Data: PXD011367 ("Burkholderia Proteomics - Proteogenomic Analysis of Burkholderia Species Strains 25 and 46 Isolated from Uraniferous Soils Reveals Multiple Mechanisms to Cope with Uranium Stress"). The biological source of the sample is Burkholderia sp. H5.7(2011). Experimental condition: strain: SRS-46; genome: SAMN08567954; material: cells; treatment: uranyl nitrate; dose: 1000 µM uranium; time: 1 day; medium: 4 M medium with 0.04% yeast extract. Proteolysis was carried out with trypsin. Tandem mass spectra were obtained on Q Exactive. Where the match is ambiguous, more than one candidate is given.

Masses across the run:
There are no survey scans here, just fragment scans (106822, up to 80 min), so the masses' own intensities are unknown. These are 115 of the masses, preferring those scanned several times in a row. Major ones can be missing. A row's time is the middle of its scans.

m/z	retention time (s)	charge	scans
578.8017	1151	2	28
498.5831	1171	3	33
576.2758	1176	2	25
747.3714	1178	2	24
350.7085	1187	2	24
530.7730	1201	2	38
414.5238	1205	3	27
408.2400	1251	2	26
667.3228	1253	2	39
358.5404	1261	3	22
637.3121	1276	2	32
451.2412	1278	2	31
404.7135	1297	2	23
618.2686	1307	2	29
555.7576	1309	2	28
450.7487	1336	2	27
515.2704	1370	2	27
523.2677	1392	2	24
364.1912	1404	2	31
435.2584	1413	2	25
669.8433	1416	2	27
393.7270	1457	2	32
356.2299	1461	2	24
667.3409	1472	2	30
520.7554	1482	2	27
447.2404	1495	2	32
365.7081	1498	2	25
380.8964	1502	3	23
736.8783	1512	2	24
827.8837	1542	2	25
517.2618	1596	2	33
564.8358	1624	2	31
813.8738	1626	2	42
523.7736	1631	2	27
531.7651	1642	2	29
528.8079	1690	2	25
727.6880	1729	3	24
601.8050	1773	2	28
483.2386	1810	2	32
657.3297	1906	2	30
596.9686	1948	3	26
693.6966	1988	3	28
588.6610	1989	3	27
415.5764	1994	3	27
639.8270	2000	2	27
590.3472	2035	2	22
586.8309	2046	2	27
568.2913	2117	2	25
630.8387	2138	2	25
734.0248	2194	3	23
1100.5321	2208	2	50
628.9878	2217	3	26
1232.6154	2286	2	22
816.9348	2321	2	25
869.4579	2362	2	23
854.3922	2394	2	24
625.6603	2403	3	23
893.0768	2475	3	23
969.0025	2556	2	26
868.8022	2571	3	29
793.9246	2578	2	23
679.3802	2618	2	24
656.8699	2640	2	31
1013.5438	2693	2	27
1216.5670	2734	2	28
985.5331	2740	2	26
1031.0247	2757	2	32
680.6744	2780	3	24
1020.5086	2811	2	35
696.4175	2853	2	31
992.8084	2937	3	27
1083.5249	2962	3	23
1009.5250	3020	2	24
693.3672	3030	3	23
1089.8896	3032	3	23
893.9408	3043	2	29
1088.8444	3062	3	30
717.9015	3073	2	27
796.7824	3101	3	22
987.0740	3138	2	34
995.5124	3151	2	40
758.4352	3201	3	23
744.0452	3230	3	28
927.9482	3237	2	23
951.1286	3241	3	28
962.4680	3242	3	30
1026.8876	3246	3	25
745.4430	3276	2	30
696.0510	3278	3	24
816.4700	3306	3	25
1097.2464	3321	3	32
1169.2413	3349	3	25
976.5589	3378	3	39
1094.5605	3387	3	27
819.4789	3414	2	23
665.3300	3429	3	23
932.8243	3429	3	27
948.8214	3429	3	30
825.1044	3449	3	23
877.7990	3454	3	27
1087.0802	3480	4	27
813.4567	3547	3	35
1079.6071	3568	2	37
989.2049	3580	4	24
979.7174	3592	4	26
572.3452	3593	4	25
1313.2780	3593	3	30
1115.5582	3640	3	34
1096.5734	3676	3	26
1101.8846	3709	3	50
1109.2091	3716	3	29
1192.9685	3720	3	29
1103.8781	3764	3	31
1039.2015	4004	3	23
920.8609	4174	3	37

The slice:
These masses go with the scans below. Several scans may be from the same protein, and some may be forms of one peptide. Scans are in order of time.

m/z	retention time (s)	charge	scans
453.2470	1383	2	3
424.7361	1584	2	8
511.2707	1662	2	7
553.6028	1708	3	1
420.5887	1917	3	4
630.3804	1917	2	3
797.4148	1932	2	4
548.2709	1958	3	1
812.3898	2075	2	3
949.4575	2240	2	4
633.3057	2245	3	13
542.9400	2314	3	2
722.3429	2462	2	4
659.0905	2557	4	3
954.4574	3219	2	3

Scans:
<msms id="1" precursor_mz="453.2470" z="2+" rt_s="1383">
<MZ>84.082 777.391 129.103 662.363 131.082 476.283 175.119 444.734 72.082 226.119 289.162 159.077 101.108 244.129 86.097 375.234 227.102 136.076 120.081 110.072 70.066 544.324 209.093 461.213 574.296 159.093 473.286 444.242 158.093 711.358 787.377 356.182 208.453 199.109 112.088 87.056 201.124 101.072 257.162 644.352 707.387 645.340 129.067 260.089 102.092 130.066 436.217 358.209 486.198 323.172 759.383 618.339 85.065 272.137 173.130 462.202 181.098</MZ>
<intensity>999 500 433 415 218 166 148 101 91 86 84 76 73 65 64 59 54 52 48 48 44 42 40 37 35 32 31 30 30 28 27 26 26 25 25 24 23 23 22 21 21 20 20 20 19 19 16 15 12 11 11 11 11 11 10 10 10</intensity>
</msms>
Peak assignments: y1 at 175.119, y3 at 375.234, y4 at 476.283, y5 at 662.363, y6 at 777.391, b2 at 244.129, y1-NH3 at 158.093, y2-NH3 at 257.162, y3-NH3 at 358.209, y5-H2O at 644.352, y5-NH3 at 645.340, y5-NH3 2+ at 323.172, y6-H2O at 759.383, b2-H2O at 226.119, b2-NH3 at 227.102, a1 at 101.108, p-H2O 2+ at 444.242, p-NH3 2+ at 444.734, internal-TV-CO at 173.130, internal-TV at 201.124, V immonium at 72.082, K-NH3 immonium at 84.082, R-NH3 immonium at 112.088, W immonium at 159.093
Leading candidate: KDWTTVR - 0.99

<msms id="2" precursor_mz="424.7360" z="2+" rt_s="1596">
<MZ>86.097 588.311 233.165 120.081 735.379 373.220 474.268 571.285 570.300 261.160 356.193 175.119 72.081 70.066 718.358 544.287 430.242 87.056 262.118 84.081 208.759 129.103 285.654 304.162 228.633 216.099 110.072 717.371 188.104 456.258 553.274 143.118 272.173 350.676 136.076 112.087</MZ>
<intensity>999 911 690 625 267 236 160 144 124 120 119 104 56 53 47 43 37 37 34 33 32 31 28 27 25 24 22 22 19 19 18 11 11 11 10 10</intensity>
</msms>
Peak assignments: y1 at 175.119, y3 at 373.220, y4 at 474.268, y5 at 588.311, y6 at 735.379, b2 at 261.160, y3-NH3 at 356.193, y4-H2O at 456.258, y4-H2O 2+ at 228.633, y5-H2O at 570.300, y5-NH3 at 571.285, y5-H2O 2+ at 285.654, y6-H2O at 717.371, y6-NH3 at 718.358, a2 at 233.165, internal-NT-CO at 188.104, internal-NT at 216.099, internal-FN at 262.118, P immonium at 70.066, L/I immonium at 86.097, N immonium at 87.056, R-NH3 immonium at 112.087, F immonium at 120.081
Leading candidate: LFNTPTR - 0.99

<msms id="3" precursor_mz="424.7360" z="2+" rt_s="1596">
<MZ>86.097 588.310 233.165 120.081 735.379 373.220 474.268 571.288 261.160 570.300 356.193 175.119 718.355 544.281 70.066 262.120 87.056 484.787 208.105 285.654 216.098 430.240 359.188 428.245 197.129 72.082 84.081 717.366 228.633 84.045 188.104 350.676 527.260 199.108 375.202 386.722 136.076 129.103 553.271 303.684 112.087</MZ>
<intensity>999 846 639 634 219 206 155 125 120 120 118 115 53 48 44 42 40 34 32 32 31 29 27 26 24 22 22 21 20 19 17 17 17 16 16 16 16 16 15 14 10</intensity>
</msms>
Same precursor as scan 2 and at about the same time. The peaks in common include scan 2's b2, y1, y3, y4, y5 and y6.
Peak assignments: y1 at 175.119, y3 at 373.220, y4 at 474.268, y5 at 588.310, y6 at 735.379, b2 at 261.160, b3 at 375.202, y3-NH3 at 356.193, y4-H2O 2+ at 228.633, y5-H2O at 570.300, y5-NH3 at 571.288, y5-H2O 2+ at 285.654, y6-H2O at 717.366, y6-NH3 at 718.355, y6-H2O 2+ at 359.188, a2 at 233.165, internal-NT-CO at 188.104, internal-TP at 199.108, internal-NT at 216.098, internal-FN at 262.120, P immonium at 70.066, L/I immonium at 86.097, N immonium at 87.056, R-NH3 immonium at 112.087, F immonium at 120.081
Leading candidate: LFNTPTR - 0.99

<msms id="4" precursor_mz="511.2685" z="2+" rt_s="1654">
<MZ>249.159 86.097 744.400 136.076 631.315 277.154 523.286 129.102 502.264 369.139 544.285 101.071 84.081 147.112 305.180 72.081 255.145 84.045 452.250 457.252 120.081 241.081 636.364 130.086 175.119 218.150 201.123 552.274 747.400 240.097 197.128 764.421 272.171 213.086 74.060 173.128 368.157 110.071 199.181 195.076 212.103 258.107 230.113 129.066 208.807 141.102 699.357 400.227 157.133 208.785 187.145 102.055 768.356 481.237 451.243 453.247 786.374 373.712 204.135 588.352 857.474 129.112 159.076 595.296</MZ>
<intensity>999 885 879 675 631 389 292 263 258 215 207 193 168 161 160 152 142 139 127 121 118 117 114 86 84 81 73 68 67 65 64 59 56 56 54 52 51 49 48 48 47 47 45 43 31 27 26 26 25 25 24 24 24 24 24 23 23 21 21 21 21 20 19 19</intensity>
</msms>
Peak assignments: y1 at 147.112, y2 at 218.150, y3 at 305.180, y4 at 452.250, y5 at 523.286, y6 at 636.364, y7 at 764.421, b2 at 258.107, y1-H2O at 129.102, y1-NH3 at 130.086, y2-NH3 at 201.123, y7-NH3 at 747.400, y7-H2O 2+ at 373.712, b2-H2O at 240.097, b2-NH3 at 241.081, b3-H2O at 368.157, b3-NH3 at 369.139, b4-H2O at 481.237, b5-H2O at 552.274, b7-H2O at 786.374, a1 at 101.071, a2 at 230.113, p-H2O 2+ at 502.264, E-H2O immonium at 84.045, K-NH3 immonium at 84.081, L/I immonium at 86.097, E immonium at 102.055, F immonium at 120.081
Leading candidate: QEQIAFSAK - 0.99

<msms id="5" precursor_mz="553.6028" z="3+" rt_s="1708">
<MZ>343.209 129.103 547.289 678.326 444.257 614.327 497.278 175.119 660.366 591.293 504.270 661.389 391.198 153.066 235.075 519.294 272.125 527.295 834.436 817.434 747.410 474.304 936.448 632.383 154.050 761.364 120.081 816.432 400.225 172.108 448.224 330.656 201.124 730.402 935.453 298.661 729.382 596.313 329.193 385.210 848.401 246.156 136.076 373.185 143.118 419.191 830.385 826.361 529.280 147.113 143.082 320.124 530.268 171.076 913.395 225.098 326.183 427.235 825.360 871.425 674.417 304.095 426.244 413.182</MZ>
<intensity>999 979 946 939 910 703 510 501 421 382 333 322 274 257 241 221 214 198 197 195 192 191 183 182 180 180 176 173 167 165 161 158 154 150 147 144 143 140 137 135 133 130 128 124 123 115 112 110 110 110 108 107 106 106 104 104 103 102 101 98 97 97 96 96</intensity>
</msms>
Peak assignments: y1 at 175.119, y2 at 246.156, y3 at 343.209, y3 2+ at 172.108, y4 at 444.257, y5 at 591.293, y6 at 678.326, y7 at 825.360, y7 2+ at 413.182, b3 at 391.198, b4 at 448.224, b5 at 547.289, b6 at 660.366, b7 at 747.410, b8 at 834.436, y3-NH3 at 326.183, y4-H2O at 426.244, y4-NH3 at 427.235, y5-CH4SO at 527.295, y6-CH4SO at 614.327, y7-CH4SO at 761.364, b3-H2O at 373.185, b5-H2O at 529.280, b8-H2O at 816.432, a5 at 519.294, internal-LS at 201.124, internal-SM[Oxidation] at 235.075, internal-DGV at 272.125, internal-FDG at 320.124, internal-DGVL at 385.210, internal-FDGV at 419.191, F immonium at 120.081
Leading candidate: KFDGVLSSM[Oxidation]SM[Oxidation]TPAR - 0.99

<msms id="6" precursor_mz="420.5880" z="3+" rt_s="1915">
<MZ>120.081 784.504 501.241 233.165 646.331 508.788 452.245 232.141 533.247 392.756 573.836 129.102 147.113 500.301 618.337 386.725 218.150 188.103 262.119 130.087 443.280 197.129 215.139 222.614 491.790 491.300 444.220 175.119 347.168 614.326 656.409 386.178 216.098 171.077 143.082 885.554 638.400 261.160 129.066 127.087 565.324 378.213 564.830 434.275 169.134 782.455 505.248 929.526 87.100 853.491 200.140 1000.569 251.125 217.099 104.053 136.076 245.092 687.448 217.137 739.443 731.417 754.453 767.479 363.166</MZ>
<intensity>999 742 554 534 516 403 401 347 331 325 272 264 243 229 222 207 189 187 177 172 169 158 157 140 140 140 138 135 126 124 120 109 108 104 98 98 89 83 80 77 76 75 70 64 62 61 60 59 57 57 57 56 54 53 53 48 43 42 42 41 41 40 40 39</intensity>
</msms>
Relative to scan 2, this peptide measures about 411.28 Da heavier. Shared peaks include scan 2's b2. Moved by the same mass: scan 2's y3 to 784.504 (y7 here), y4 to 885.554 (y8 here).
Peak assignments: y1 at 147.113, y2 at 218.150, y6 at 687.448, y7 at 784.504, y7 2+ at 392.756, y8 at 885.554, y8 2+ at 443.280, y9 2+ at 500.301, y10 2+ at 573.836, b2 at 261.160, y1-H2O at 129.102, y1-NH3 at 130.087, y2-H2O at 200.140, y7-NH3 at 767.479, y8-H2O 2+ at 434.275, y9-H2O 2+ at 491.300, y9-NH3 2+ at 491.790, y10-H2O 2+ at 564.830, y10-NH3 2+ at 565.324, a2 at 233.165, internal-NT-CO at 188.103, internal-NT at 216.098, internal-FN at 262.119, internal-FNT at 363.166, internal-PTRLVA at 638.400, F immonium at 120.081
Leading candidate: LFNTPTRLVAK - 0.99

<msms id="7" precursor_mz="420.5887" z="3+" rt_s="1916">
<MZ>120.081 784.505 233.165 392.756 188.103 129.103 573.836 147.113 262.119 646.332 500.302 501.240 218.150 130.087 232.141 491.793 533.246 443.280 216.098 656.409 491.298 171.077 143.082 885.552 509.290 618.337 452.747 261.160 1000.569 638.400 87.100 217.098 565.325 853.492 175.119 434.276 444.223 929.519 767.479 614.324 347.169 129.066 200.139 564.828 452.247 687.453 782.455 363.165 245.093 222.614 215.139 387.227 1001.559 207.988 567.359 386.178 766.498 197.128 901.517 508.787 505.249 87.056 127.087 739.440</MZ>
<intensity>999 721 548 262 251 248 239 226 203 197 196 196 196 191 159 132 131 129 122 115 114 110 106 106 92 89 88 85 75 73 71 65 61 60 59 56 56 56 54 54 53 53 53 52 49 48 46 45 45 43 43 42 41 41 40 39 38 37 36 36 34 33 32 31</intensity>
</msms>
The same precursor as scan 6 and at about the same time. The peaks in common include that scan's y2, y6, y7, y7 2+, y8, y8 2+, y9 2+ and y10 2+.
Peak assignments: y1 at 147.113, y2 at 218.150, y6 at 687.453, y7 at 784.505, y7 2+ at 392.756, y8 at 885.552, y8 2+ at 443.280, y9 2+ at 500.302, y10 2+ at 573.836, b2 at 261.160, y1-H2O at 129.103, y1-NH3 at 130.087, y2-H2O at 200.139, y7-H2O at 766.498, y7-NH3 at 767.479, y8-H2O 2+ at 434.276, y9-H2O 2+ at 491.298, y9-NH3 2+ at 491.793, y10-H2O 2+ at 564.828, y10-NH3 2+ at 565.325, a2 at 233.165, internal-NT-CO at 188.103, internal-NT at 216.098, internal-FN at 262.119, internal-FNT at 363.165, internal-PTRLV at 567.359, internal-PTRLVA at 638.400, N immonium at 87.056, F immonium at 120.081
Leading candidate: LFNTPTRLVAK - 0.99

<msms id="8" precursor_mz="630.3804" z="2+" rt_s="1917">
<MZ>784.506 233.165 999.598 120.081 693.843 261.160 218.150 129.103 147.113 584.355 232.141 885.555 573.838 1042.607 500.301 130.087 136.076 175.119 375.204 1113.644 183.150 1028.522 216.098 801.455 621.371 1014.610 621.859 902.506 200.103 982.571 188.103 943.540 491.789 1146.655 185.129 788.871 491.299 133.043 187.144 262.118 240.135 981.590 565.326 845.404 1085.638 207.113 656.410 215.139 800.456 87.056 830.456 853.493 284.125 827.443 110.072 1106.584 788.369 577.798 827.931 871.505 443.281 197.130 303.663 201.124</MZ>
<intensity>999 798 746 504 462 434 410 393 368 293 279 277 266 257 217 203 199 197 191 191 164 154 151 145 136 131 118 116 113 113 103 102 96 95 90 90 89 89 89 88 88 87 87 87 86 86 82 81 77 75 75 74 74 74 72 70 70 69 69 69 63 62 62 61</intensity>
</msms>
The same neutral mass as scan 7, in a different charge state and at about the same time. The peaks in common include that scan's b2, y1, y2, y7, y8, y8 2+, y9 2+ and y10 2+.
Peak assignments: y1 at 147.113, y2 at 218.150, y7 at 784.506, y8 at 885.555, y8 2+ at 443.281, y9 at 999.598, y9 2+ at 500.301, y10 2+ at 573.838, b2 at 261.160, b3 at 375.204, b7 at 830.456, b8 at 943.540, b9 at 1042.607, b10 at 1113.644, y1-H2O at 129.103, y1-NH3 at 130.087, y2-NH3 at 201.124, y9-H2O at 981.590, y9-NH3 at 982.571, y9-H2O 2+ at 491.299, y9-NH3 2+ at 491.789, y10-NH3 2+ at 565.326, a2 at 233.165, a9 at 1014.610, p-H2O 2+ at 621.371, p-NH3 2+ at 621.859, internal-NT-CO at 188.103, internal-NT at 216.098, internal-FN at 262.118, N immonium at 87.056, F immonium at 120.081
Leading candidate: LFNTPTRLVAK - 0.99

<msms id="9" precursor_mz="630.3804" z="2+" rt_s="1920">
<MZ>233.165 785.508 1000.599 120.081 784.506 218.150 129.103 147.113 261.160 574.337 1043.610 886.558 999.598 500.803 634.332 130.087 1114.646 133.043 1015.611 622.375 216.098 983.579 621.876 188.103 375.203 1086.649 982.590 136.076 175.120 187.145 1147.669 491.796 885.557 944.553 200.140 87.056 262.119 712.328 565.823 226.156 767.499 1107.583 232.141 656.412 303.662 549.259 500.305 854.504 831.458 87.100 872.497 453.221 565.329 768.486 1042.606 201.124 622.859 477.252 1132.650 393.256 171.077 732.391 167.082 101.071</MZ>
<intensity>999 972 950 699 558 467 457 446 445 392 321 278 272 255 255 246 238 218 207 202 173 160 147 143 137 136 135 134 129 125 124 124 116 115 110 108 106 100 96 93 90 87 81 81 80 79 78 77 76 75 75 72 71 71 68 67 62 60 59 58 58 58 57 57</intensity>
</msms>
Same precursor as scan 8 and at about the same time. Recurring here: scan 8's b3, b9, y1, y2, y7, y8, y9 and y9 2+.
Peak assignments: y1 at 147.113, y2 at 218.150, y7 at 784.506, y8 at 885.557, y9 at 999.598, y9 2+ at 500.305, b2 at 261.160, b3 at 375.203, b9 at 1042.606, y1-H2O at 129.103, y1-NH3 at 130.087, y2-H2O at 200.140, y2-NH3 at 201.124, a2 at 233.165, N immonium at 87.056, F immonium at 120.081
Leading candidate: LFNTPTRLVAK - 0.99

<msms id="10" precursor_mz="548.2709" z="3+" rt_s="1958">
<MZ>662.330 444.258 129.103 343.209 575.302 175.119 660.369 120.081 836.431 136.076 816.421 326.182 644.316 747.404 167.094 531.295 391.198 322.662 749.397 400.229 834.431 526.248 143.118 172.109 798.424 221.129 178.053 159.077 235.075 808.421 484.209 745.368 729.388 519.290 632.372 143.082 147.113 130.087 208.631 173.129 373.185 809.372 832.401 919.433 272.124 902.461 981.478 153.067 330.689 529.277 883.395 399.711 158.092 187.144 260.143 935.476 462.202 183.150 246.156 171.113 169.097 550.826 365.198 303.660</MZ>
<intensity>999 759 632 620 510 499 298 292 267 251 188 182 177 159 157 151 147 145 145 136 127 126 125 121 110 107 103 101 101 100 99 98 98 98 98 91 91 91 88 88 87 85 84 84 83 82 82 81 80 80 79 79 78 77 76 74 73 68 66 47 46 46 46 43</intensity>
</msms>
Relative to scan 5, this peptide measures about 16.00 Da lighter. Shared peaks include that scan's b6, b7, b8, y1, y2, y3, y3 2+ and y4. Shifted by that mass: that scan's y5 to 575.302, y6 to 662.330, y7 to 809.372.
Peak assignments: y1 at 175.119, y2 at 246.156, y3 at 343.209, y3 2+ at 172.109, y4 at 444.258, y5 at 575.302, y6 at 662.330, y7 at 809.372, b3 at 391.198, b6 at 660.369, b6 2+ at 330.689, b7 at 747.404, b8 at 834.431, b9 at 981.478, y1-NH3 at 158.092, y3-NH3 at 326.182, y6-H2O at 644.316, y6-H2O 2+ at 322.662, y7-CH4SO at 745.368, y8-CH4SO at 832.401, y9-CH4SO at 919.433, b3-H2O at 373.185, b5-H2O at 529.277, b7-H2O at 729.388, b7-H2O 2+ at 365.198, b8-H2O at 816.421, b10-NH3 2+ at 526.248, internal-PA at 169.097, internal-SM[Oxidation] at 235.075, internal-DGV at 272.124, F immonium at 120.081
Leading candidate: KFDGVLSSM[Oxidation]SMTPAR - 0.99

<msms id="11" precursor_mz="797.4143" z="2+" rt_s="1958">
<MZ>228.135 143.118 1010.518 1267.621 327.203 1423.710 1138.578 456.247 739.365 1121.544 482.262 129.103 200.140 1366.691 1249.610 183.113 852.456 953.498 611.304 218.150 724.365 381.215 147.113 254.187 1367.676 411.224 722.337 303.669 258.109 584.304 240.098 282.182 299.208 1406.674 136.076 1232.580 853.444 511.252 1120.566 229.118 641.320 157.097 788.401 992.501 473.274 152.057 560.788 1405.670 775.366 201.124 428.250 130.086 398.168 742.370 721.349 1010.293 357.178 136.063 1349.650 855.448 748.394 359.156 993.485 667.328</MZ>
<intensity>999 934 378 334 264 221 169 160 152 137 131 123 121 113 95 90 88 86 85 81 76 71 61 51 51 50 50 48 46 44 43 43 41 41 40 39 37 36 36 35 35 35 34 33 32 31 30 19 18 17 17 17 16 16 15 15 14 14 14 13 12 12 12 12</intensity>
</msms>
Peak assignments: y1 at 147.113, y2 at 218.150, y3 at 381.215, y4 at 482.262, y5 at 611.304, y6 at 739.365, y7 at 852.456, y8 at 953.498, y9 at 1010.518, y10 at 1138.578, y11 at 1267.621, y12 at 1366.691, y13 at 1423.710, b2 at 228.135, b3 at 327.203, b4 at 456.247, b5 at 584.304, b7 at 742.370, y1-H2O at 129.103, y1-NH3 at 130.086, y2-NH3 at 201.124, y6-H2O at 721.349, y6-NH3 at 722.337, y9-H2O at 992.501, y9-NH3 at 993.485, y10-H2O at 1120.566, y10-NH3 at 1121.544, y10-H2O 2+ at 560.788, y11-H2O at 1249.610, y12-NH3 at 1349.650, y13-NH3 at 1406.674, b7-H2O at 724.365, a1 at 143.118, a2 at 200.140, a3 at 299.208, a4 at 428.250, p-H2O 2+ at 788.401, internal-GV at 157.097, internal-VE at 229.118, internal-EQ-H2O at 240.098, internal-EQ at 258.109, internal-VEQ at 357.178, internal-QET at 359.156, Y immonium at 136.076
Leading candidate: [Carbamidomethyl]-IGVEQGTIQETYAK - 0.85

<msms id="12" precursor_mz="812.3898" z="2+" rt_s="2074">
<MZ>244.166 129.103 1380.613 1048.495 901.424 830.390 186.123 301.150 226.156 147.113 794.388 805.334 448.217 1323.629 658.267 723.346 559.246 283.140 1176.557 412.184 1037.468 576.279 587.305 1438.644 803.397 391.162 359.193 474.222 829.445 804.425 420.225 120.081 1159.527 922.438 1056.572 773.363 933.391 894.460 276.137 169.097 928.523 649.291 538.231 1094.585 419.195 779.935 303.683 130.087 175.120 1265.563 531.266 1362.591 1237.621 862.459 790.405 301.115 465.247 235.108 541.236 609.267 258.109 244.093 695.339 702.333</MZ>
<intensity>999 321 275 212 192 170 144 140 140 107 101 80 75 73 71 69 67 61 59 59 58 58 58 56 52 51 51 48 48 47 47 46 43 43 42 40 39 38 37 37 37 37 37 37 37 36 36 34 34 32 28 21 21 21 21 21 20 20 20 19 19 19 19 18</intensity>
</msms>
Peak assignments: no assignments
Leading candidate: none found

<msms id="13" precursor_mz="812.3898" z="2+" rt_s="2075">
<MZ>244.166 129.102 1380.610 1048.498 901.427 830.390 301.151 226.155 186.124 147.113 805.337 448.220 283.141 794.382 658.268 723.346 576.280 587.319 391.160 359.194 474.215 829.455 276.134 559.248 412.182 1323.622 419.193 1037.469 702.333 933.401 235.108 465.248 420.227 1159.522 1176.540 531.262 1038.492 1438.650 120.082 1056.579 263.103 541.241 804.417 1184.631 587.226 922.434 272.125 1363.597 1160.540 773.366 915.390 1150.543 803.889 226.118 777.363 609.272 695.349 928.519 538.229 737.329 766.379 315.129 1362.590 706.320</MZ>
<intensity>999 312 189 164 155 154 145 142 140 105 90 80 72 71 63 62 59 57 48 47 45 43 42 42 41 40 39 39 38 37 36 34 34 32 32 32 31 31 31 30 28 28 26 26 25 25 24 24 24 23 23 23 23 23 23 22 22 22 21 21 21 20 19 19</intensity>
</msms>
Peak assignments: no assignments
Leading candidate: unassigned

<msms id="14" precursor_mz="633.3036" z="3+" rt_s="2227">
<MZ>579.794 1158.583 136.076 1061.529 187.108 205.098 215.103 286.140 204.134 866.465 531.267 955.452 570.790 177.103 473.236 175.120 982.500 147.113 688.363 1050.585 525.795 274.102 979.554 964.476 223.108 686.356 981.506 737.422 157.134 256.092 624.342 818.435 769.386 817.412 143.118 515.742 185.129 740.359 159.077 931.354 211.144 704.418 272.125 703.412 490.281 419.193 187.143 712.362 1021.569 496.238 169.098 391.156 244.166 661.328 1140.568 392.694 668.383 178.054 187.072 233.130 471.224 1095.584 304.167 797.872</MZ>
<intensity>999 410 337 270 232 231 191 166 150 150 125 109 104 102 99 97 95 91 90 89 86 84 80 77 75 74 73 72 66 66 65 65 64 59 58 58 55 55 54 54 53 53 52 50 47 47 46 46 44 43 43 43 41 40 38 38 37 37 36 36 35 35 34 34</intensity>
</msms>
Peak assignments: y1 at 147.113, y2 at 204.134, y5 at 473.236, y7 at 688.363, y8 at 817.412, y9 at 964.476, y10 at 1061.529, y10 2+ at 531.267, y11 at 1158.583, y11 2+ at 579.794, y12 2+ at 661.328, y14 2+ at 740.359, y15 2+ at 797.872, b2 at 205.098, b3 at 304.167, b4 at 419.193, y2-NH3 at 187.108, y11-H2O at 1140.568, y11-H2O 2+ at 570.790, a2 at 177.103, internal-AS at 159.077, internal-DA at 187.072, internal-VD at 215.103, internal-DAS-H2O at 256.092, internal-GVD at 272.125, internal-DAS at 274.102, internal-VDA at 286.140, internal-PPFE at 471.224, internal-PPFESK at 686.356, Y immonium at 136.076
Leading candidate: FGVDASYPPFESKGPDGK - 0.99

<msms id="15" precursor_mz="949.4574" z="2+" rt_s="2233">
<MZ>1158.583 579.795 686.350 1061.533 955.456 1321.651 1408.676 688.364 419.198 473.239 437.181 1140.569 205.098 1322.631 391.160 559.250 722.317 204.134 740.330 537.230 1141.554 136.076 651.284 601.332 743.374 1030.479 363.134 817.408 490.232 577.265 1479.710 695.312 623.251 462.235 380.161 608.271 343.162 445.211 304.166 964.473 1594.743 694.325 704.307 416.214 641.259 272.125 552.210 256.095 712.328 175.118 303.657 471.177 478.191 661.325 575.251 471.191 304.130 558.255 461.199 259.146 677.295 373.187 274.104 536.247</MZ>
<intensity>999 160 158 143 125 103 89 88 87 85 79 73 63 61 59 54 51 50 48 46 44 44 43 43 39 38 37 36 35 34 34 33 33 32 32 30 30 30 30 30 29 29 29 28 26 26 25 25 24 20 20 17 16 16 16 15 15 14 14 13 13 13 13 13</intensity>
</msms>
The same neutral mass as scan 14, in a different charge state and at about the same time. The peaks in common include that scan's y5, y7, y8, y9, y10, y11, y11 2+ and y12 2+.
Peak assignments: y2 at 204.134, y4 at 416.214, y5 at 473.239, y6 at 601.332, y7 at 688.364, y8 at 817.408, y9 at 964.473, y10 at 1061.533, y11 at 1158.583, y11 2+ at 579.795, y12 at 1321.651, y12 2+ at 661.325, y13 at 1408.676, y14 at 1479.710, y15 at 1594.743, b2 at 205.098, b3 at 304.166, b4 at 419.198, b5 at 490.232, b6 at 577.265, b7 at 740.330, y11-H2O at 1140.569, y11-NH3 at 1141.554, b6-H2O at 559.250, b7-H2O at 722.317, a5 at 462.235, a7 at 712.328, internal-DAS-H2O at 256.095, internal-GVD at 272.125, internal-DAS at 274.104, internal-GVDA at 343.162, internal-SYPP at 445.211, internal-PPFES at 558.255, internal-PPFESK at 686.350, Y immonium at 136.076
Leading candidate: FGVDASYPPFESKGPDGK - 0.99

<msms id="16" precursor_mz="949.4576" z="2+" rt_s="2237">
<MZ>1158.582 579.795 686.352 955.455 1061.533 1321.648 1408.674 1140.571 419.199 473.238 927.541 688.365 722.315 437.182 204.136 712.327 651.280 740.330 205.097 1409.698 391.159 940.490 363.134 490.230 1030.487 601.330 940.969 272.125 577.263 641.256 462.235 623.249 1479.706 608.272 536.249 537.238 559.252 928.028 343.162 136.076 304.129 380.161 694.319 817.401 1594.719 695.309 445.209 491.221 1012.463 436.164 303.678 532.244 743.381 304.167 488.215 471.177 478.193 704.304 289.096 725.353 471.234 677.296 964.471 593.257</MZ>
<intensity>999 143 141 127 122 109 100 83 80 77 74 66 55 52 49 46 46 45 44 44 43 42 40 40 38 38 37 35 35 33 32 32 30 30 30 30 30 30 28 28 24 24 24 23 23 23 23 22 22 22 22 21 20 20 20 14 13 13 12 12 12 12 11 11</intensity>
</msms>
The same precursor as scan 15 and at about the same time. Shared peaks include scan 15's y9, y10, y11, y11 2+, y12, y13, y14 and y15.
Peak assignments: y2 at 204.136, y5 at 473.238, y6 at 601.330, y7 at 688.365, y8 at 817.401, y9 at 964.471, y10 at 1061.533, y11 at 1158.582, y11 2+ at 579.795, y12 at 1321.648, y13 at 1408.674, y14 at 1479.706, y15 at 1594.719, b2 at 205.097, b3 at 304.167, b4 at 419.199, b5 at 490.230, b6 at 577.263, b7 at 740.330, y11-H2O at 1140.571, b6-H2O at 559.252, b7-H2O at 722.315, a5 at 462.235, a7 at 712.327, internal-GVD at 272.125, internal-GVDA at 343.162, internal-SYPP at 445.209, internal-PPFESK at 686.352, Y immonium at 136.076
Leading candidate: FGVDASYPPFESKGPDGK - 0.99

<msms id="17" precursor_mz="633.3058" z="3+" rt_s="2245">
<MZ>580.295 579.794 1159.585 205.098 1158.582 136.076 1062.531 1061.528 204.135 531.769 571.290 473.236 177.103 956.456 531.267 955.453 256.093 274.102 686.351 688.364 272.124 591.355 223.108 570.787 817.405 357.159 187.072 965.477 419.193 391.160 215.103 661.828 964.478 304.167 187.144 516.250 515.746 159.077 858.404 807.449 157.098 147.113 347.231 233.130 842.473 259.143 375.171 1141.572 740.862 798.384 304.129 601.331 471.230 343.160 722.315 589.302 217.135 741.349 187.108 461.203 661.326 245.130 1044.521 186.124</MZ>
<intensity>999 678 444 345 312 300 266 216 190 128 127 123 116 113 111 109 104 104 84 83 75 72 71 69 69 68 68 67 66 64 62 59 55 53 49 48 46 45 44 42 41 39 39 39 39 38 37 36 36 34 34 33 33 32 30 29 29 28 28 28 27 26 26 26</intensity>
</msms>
Same neutral mass as scan 15, in a different charge state and at about the same time. The peaks in common include scan 15's y6, y7, y8, y9, y10, y11, y11 2+ and y12 2+.
Peak assignments: y1 at 147.113, y2 at 204.135, y5 at 473.236, y6 at 601.331, y7 at 688.364, y8 at 817.405, y9 at 964.478, y10 at 1061.528, y10 2+ at 531.267, y11 at 1158.582, y11 2+ at 579.794, y12 2+ at 661.326, b2 at 205.098, b3 at 304.167, b4 at 419.193, y2-H2O at 186.124, y2-NH3 at 187.108, y11-H2O 2+ at 570.787, b7-H2O at 722.315, a2 at 177.103, internal-GV at 157.098, internal-AS at 159.077, internal-DA at 187.072, internal-VD at 215.103, internal-PF-CO at 217.135, internal-PF at 245.130, internal-DAS-H2O at 256.093, internal-GVD at 272.124, internal-DAS at 274.102, internal-GVDA at 343.160, internal-PFES at 461.203, internal-PFESK at 589.302, internal-PPFESK at 686.351, Y immonium at 136.076, y10 2+ M+1 at 531.769, y9 M+1 at 965.477, y10 M+1 at 1062.531, y11 M+1 at 1159.585
Leading candidate: FGVDASYPPFESKGPDGK - 0.99

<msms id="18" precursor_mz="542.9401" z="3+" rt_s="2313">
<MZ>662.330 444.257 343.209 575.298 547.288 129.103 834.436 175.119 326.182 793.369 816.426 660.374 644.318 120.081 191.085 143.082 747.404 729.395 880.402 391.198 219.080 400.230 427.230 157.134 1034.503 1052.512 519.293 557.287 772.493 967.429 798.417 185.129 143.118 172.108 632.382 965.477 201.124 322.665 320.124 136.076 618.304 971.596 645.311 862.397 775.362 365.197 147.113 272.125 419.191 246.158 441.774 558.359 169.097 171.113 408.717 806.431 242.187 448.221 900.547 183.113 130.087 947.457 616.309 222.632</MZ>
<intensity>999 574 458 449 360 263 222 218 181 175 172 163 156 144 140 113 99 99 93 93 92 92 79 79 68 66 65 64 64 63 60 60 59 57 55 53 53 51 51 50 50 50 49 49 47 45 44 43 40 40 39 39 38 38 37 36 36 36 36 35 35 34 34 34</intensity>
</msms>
Compared with scan 10, this peptide measures about 15.99 Da lighter. Recurring here: scan 10's b8, y1, y2, y3, y3 2+, y4, y5 and y6. Shifted by that mass: scan 10's b9 to 965.477, y7 to 793.369.
Peak assignments: y1 at 175.119, y2 at 246.158, y3 at 343.209, y3 2+ at 172.108, y4 at 444.257, y4 2+ at 222.632, y5 at 575.298, y6 at 662.330, y7 at 793.369, y8 at 880.402, y9 at 967.429, b3 at 391.198, b4 at 448.221, b5 at 547.288, b6 at 660.374, b7 at 747.404, b8 at 834.436, b9 at 965.477, b10 at 1052.512, y3-NH3 at 326.182, y4-NH3 at 427.230, y5-H2O at 557.287, y6-H2O at 644.318, y6-H2O 2+ at 322.665, y7-H2O at 775.362, y8-H2O at 862.397, b7-H2O at 729.395, b7-H2O 2+ at 365.197, b8-H2O at 816.426, b8-H2O 2+ at 408.717, b10-H2O at 1034.503, a5 at 519.293, a6 at 632.382, internal-PA at 169.097, internal-LS-H2O at 183.113, internal-SM-CO at 191.085, internal-LS at 201.124, internal-SM at 219.080, internal-DGV at 272.125, internal-FDG at 320.124, internal-FDGV at 419.191, F immonium at 120.081
Leading candidate: KFDGVLSSMSMTPAR - 0.99

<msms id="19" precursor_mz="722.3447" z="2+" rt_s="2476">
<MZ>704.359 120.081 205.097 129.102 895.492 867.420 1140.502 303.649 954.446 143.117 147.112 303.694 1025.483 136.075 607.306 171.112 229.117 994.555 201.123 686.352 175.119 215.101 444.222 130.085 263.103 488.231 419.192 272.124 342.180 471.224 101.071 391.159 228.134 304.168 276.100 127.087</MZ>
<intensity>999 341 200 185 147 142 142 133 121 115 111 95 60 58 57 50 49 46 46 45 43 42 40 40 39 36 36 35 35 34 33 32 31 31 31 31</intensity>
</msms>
Compared with scan 14, this peptide measures about 454.21 Da lighter. The peaks in common include that scan's b2, b3, b4 and y1. Moved by the same mass: scan 14's y10 to 607.306 (y5 here), y11 to 704.359 (y6 here).
Peak assignments: y1 at 147.112, y5 at 607.306, y6 at 704.359, y7 at 867.420, y8 at 954.446, y9 at 1025.483, y10 at 1140.502, b2 at 205.097, b3 at 304.168, b4 at 419.192, y1-H2O at 129.102, y1-NH3 at 130.085, y6-H2O at 686.352, internal-VD at 215.101, internal-GVD at 272.124, internal-PPF at 342.180, internal-PPFE at 471.224, F immonium at 120.081, Y immonium at 136.075
Leading candidate: FGVDASYPPFESK - 0.99

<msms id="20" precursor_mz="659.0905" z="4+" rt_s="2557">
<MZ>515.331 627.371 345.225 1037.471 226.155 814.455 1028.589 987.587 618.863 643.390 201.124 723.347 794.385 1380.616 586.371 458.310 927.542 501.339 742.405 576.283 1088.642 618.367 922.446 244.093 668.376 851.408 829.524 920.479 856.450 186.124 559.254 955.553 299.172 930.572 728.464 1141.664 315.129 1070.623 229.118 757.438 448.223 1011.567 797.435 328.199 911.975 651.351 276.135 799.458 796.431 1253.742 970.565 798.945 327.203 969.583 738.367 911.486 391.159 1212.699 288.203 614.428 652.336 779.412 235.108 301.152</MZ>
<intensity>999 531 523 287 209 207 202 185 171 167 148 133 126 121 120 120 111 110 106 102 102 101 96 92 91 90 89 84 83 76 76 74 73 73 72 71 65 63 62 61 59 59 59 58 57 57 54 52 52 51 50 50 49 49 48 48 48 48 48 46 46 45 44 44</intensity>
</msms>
Peak assignments: no assignments
Leading candidate: unidentified

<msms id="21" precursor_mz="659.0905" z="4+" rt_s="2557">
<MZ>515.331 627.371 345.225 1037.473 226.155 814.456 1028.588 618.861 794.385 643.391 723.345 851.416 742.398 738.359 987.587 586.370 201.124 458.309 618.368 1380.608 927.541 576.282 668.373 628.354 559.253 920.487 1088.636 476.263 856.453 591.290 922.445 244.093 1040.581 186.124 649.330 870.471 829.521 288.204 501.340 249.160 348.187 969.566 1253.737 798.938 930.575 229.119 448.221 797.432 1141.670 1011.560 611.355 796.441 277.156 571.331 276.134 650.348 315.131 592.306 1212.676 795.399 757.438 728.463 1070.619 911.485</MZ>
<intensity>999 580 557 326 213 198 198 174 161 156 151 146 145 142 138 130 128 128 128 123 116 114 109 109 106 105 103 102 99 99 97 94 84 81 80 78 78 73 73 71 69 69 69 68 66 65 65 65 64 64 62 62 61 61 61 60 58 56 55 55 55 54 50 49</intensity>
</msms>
Peak assignments: no assignments
Leading candidate: not identified

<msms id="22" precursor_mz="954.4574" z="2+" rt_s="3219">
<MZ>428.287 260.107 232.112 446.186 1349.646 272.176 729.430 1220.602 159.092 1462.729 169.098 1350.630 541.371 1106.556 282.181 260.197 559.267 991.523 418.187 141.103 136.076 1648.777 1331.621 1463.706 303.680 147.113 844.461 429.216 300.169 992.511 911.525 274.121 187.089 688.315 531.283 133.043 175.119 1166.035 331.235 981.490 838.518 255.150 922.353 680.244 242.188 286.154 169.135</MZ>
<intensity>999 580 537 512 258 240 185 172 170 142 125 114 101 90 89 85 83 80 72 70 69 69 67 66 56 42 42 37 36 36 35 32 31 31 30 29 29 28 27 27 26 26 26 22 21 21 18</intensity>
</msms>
Peak assignments: y1 at 147.113, y2 at 260.197, y3 at 331.235, y4 at 428.287, y5 at 541.371, y7 at 729.430, y8 at 844.461, y9 at 991.523, y10 at 1106.556, y11 at 1220.602, y12 at 1349.646, y13 at 1462.729, b2 at 260.107, b3 at 446.186, b4 at 559.267, b5 at 688.315, y2-H2O at 242.188, y12-H2O at 1331.621, a1 at 133.043, a2 at 232.112, a3 at 418.187, internal-PA-CO at 141.103, internal-PA at 169.098, internal-WI-CO at 272.176, internal-IPA at 282.181, internal-VW at 286.154, internal-WI at 300.169, internal-WIE at 429.216, W immonium at 159.092
Leading candidate: C[Carbamidomethyl]VWIENDFDGMIPALK - 0.98

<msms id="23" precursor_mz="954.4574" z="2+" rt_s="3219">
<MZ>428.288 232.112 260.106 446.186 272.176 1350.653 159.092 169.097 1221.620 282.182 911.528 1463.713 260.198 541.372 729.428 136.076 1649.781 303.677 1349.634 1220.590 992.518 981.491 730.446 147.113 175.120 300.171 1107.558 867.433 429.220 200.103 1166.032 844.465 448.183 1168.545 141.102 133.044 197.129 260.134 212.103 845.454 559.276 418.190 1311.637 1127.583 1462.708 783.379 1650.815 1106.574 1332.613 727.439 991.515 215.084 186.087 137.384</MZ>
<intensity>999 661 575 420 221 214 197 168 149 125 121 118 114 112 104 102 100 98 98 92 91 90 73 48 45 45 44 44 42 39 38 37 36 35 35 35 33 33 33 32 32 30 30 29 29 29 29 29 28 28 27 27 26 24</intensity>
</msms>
Same precursor as scan 22 and at about the same time. The peaks in common include scan 22's y5, y7, y8, y9, y10, y11, y12 and y13.
Peak assignments: y1 at 147.113, y2 at 260.198, y4 at 428.288, y5 at 541.372, y7 at 729.428, y8 at 844.465, y9 at 991.515, y10 at 1106.574, y11 at 1220.590, y12 at 1349.634, y13 at 1462.708, b2 at 260.106, b3 at 446.186, b4 at 559.276, y12-NH3 at 1332.613, a1 at 133.044, a2 at 232.112, a3 at 418.190, internal-PA-CO at 141.102, internal-PA at 169.097, internal-WI-CO at 272.176, internal-IPA at 282.182, internal-WI at 300.171, W immonium at 159.092
Leading candidate: C[Carbamidomethyl]VWIENDFDGMIPALK - 0.98

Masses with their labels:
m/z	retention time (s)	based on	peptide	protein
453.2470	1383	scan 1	KDWTTVR	ABC transporter substrate-binding protein (A0A117WJM3)
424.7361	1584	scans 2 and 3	LFNTPTR	ABC transporter substrate-binding protein (A0A117WJM3)
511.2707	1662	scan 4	QEQIAFSAK	a variant or close relative of ABC transporter substrate-binding protein (A0A117WJM3)
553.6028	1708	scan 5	KFDGVLSSM[Oxidation]SM[Oxidation]TPAR	ABC transporter substrate-binding protein (A0A117WJM3)
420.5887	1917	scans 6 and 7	LFNTPTRLVAK	ABC transporter substrate-binding protein (A0A117WJM3)
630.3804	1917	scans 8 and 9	LFNTPTRLVAK	ABC transporter substrate-binding protein (A0A117WJM3)
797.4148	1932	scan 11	[Carbamidomethyl]-IGVEQGTIQETYAK	ABC transporter substrate-binding protein (A0A117WJM3)
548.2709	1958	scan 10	KFDGVLSSM[Oxidation]SMTPAR	ABC transporter substrate-binding protein (A0A117WJM3)
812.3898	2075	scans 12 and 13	no label	-
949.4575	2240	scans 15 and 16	FGVDASYPPFESKGPDGK	ABC transporter substrate-binding protein (A0A117WJM3)
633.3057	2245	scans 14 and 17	FGVDASYPPFESKGPDGK	ABC transporter substrate-binding protein (A0A117WJM3)
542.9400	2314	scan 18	KFDGVLSSMSMTPAR	ABC transporter substrate-binding protein (A0A117WJM3)
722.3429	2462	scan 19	FGVDASYPPFESK	ABC transporter substrate-binding protein (A0A117WJM3)
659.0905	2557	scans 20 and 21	no label	-
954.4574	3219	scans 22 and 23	C[Carbamidomethyl]VWIENDFDGMIPALK	ABC transporter substrate-binding protein (A0A117WJM3)

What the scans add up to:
- Scans 1, 2, 3, 4, 5, 6, 7, 8, 9, 10, 11, 14, 15, 16, 17, 18, 19, 22 and 23: 9 peptides of ABC transporter substrate-binding protein (WI38_20025, A0A117WJM3, Burkholderia ubonensis) or of its close relatives.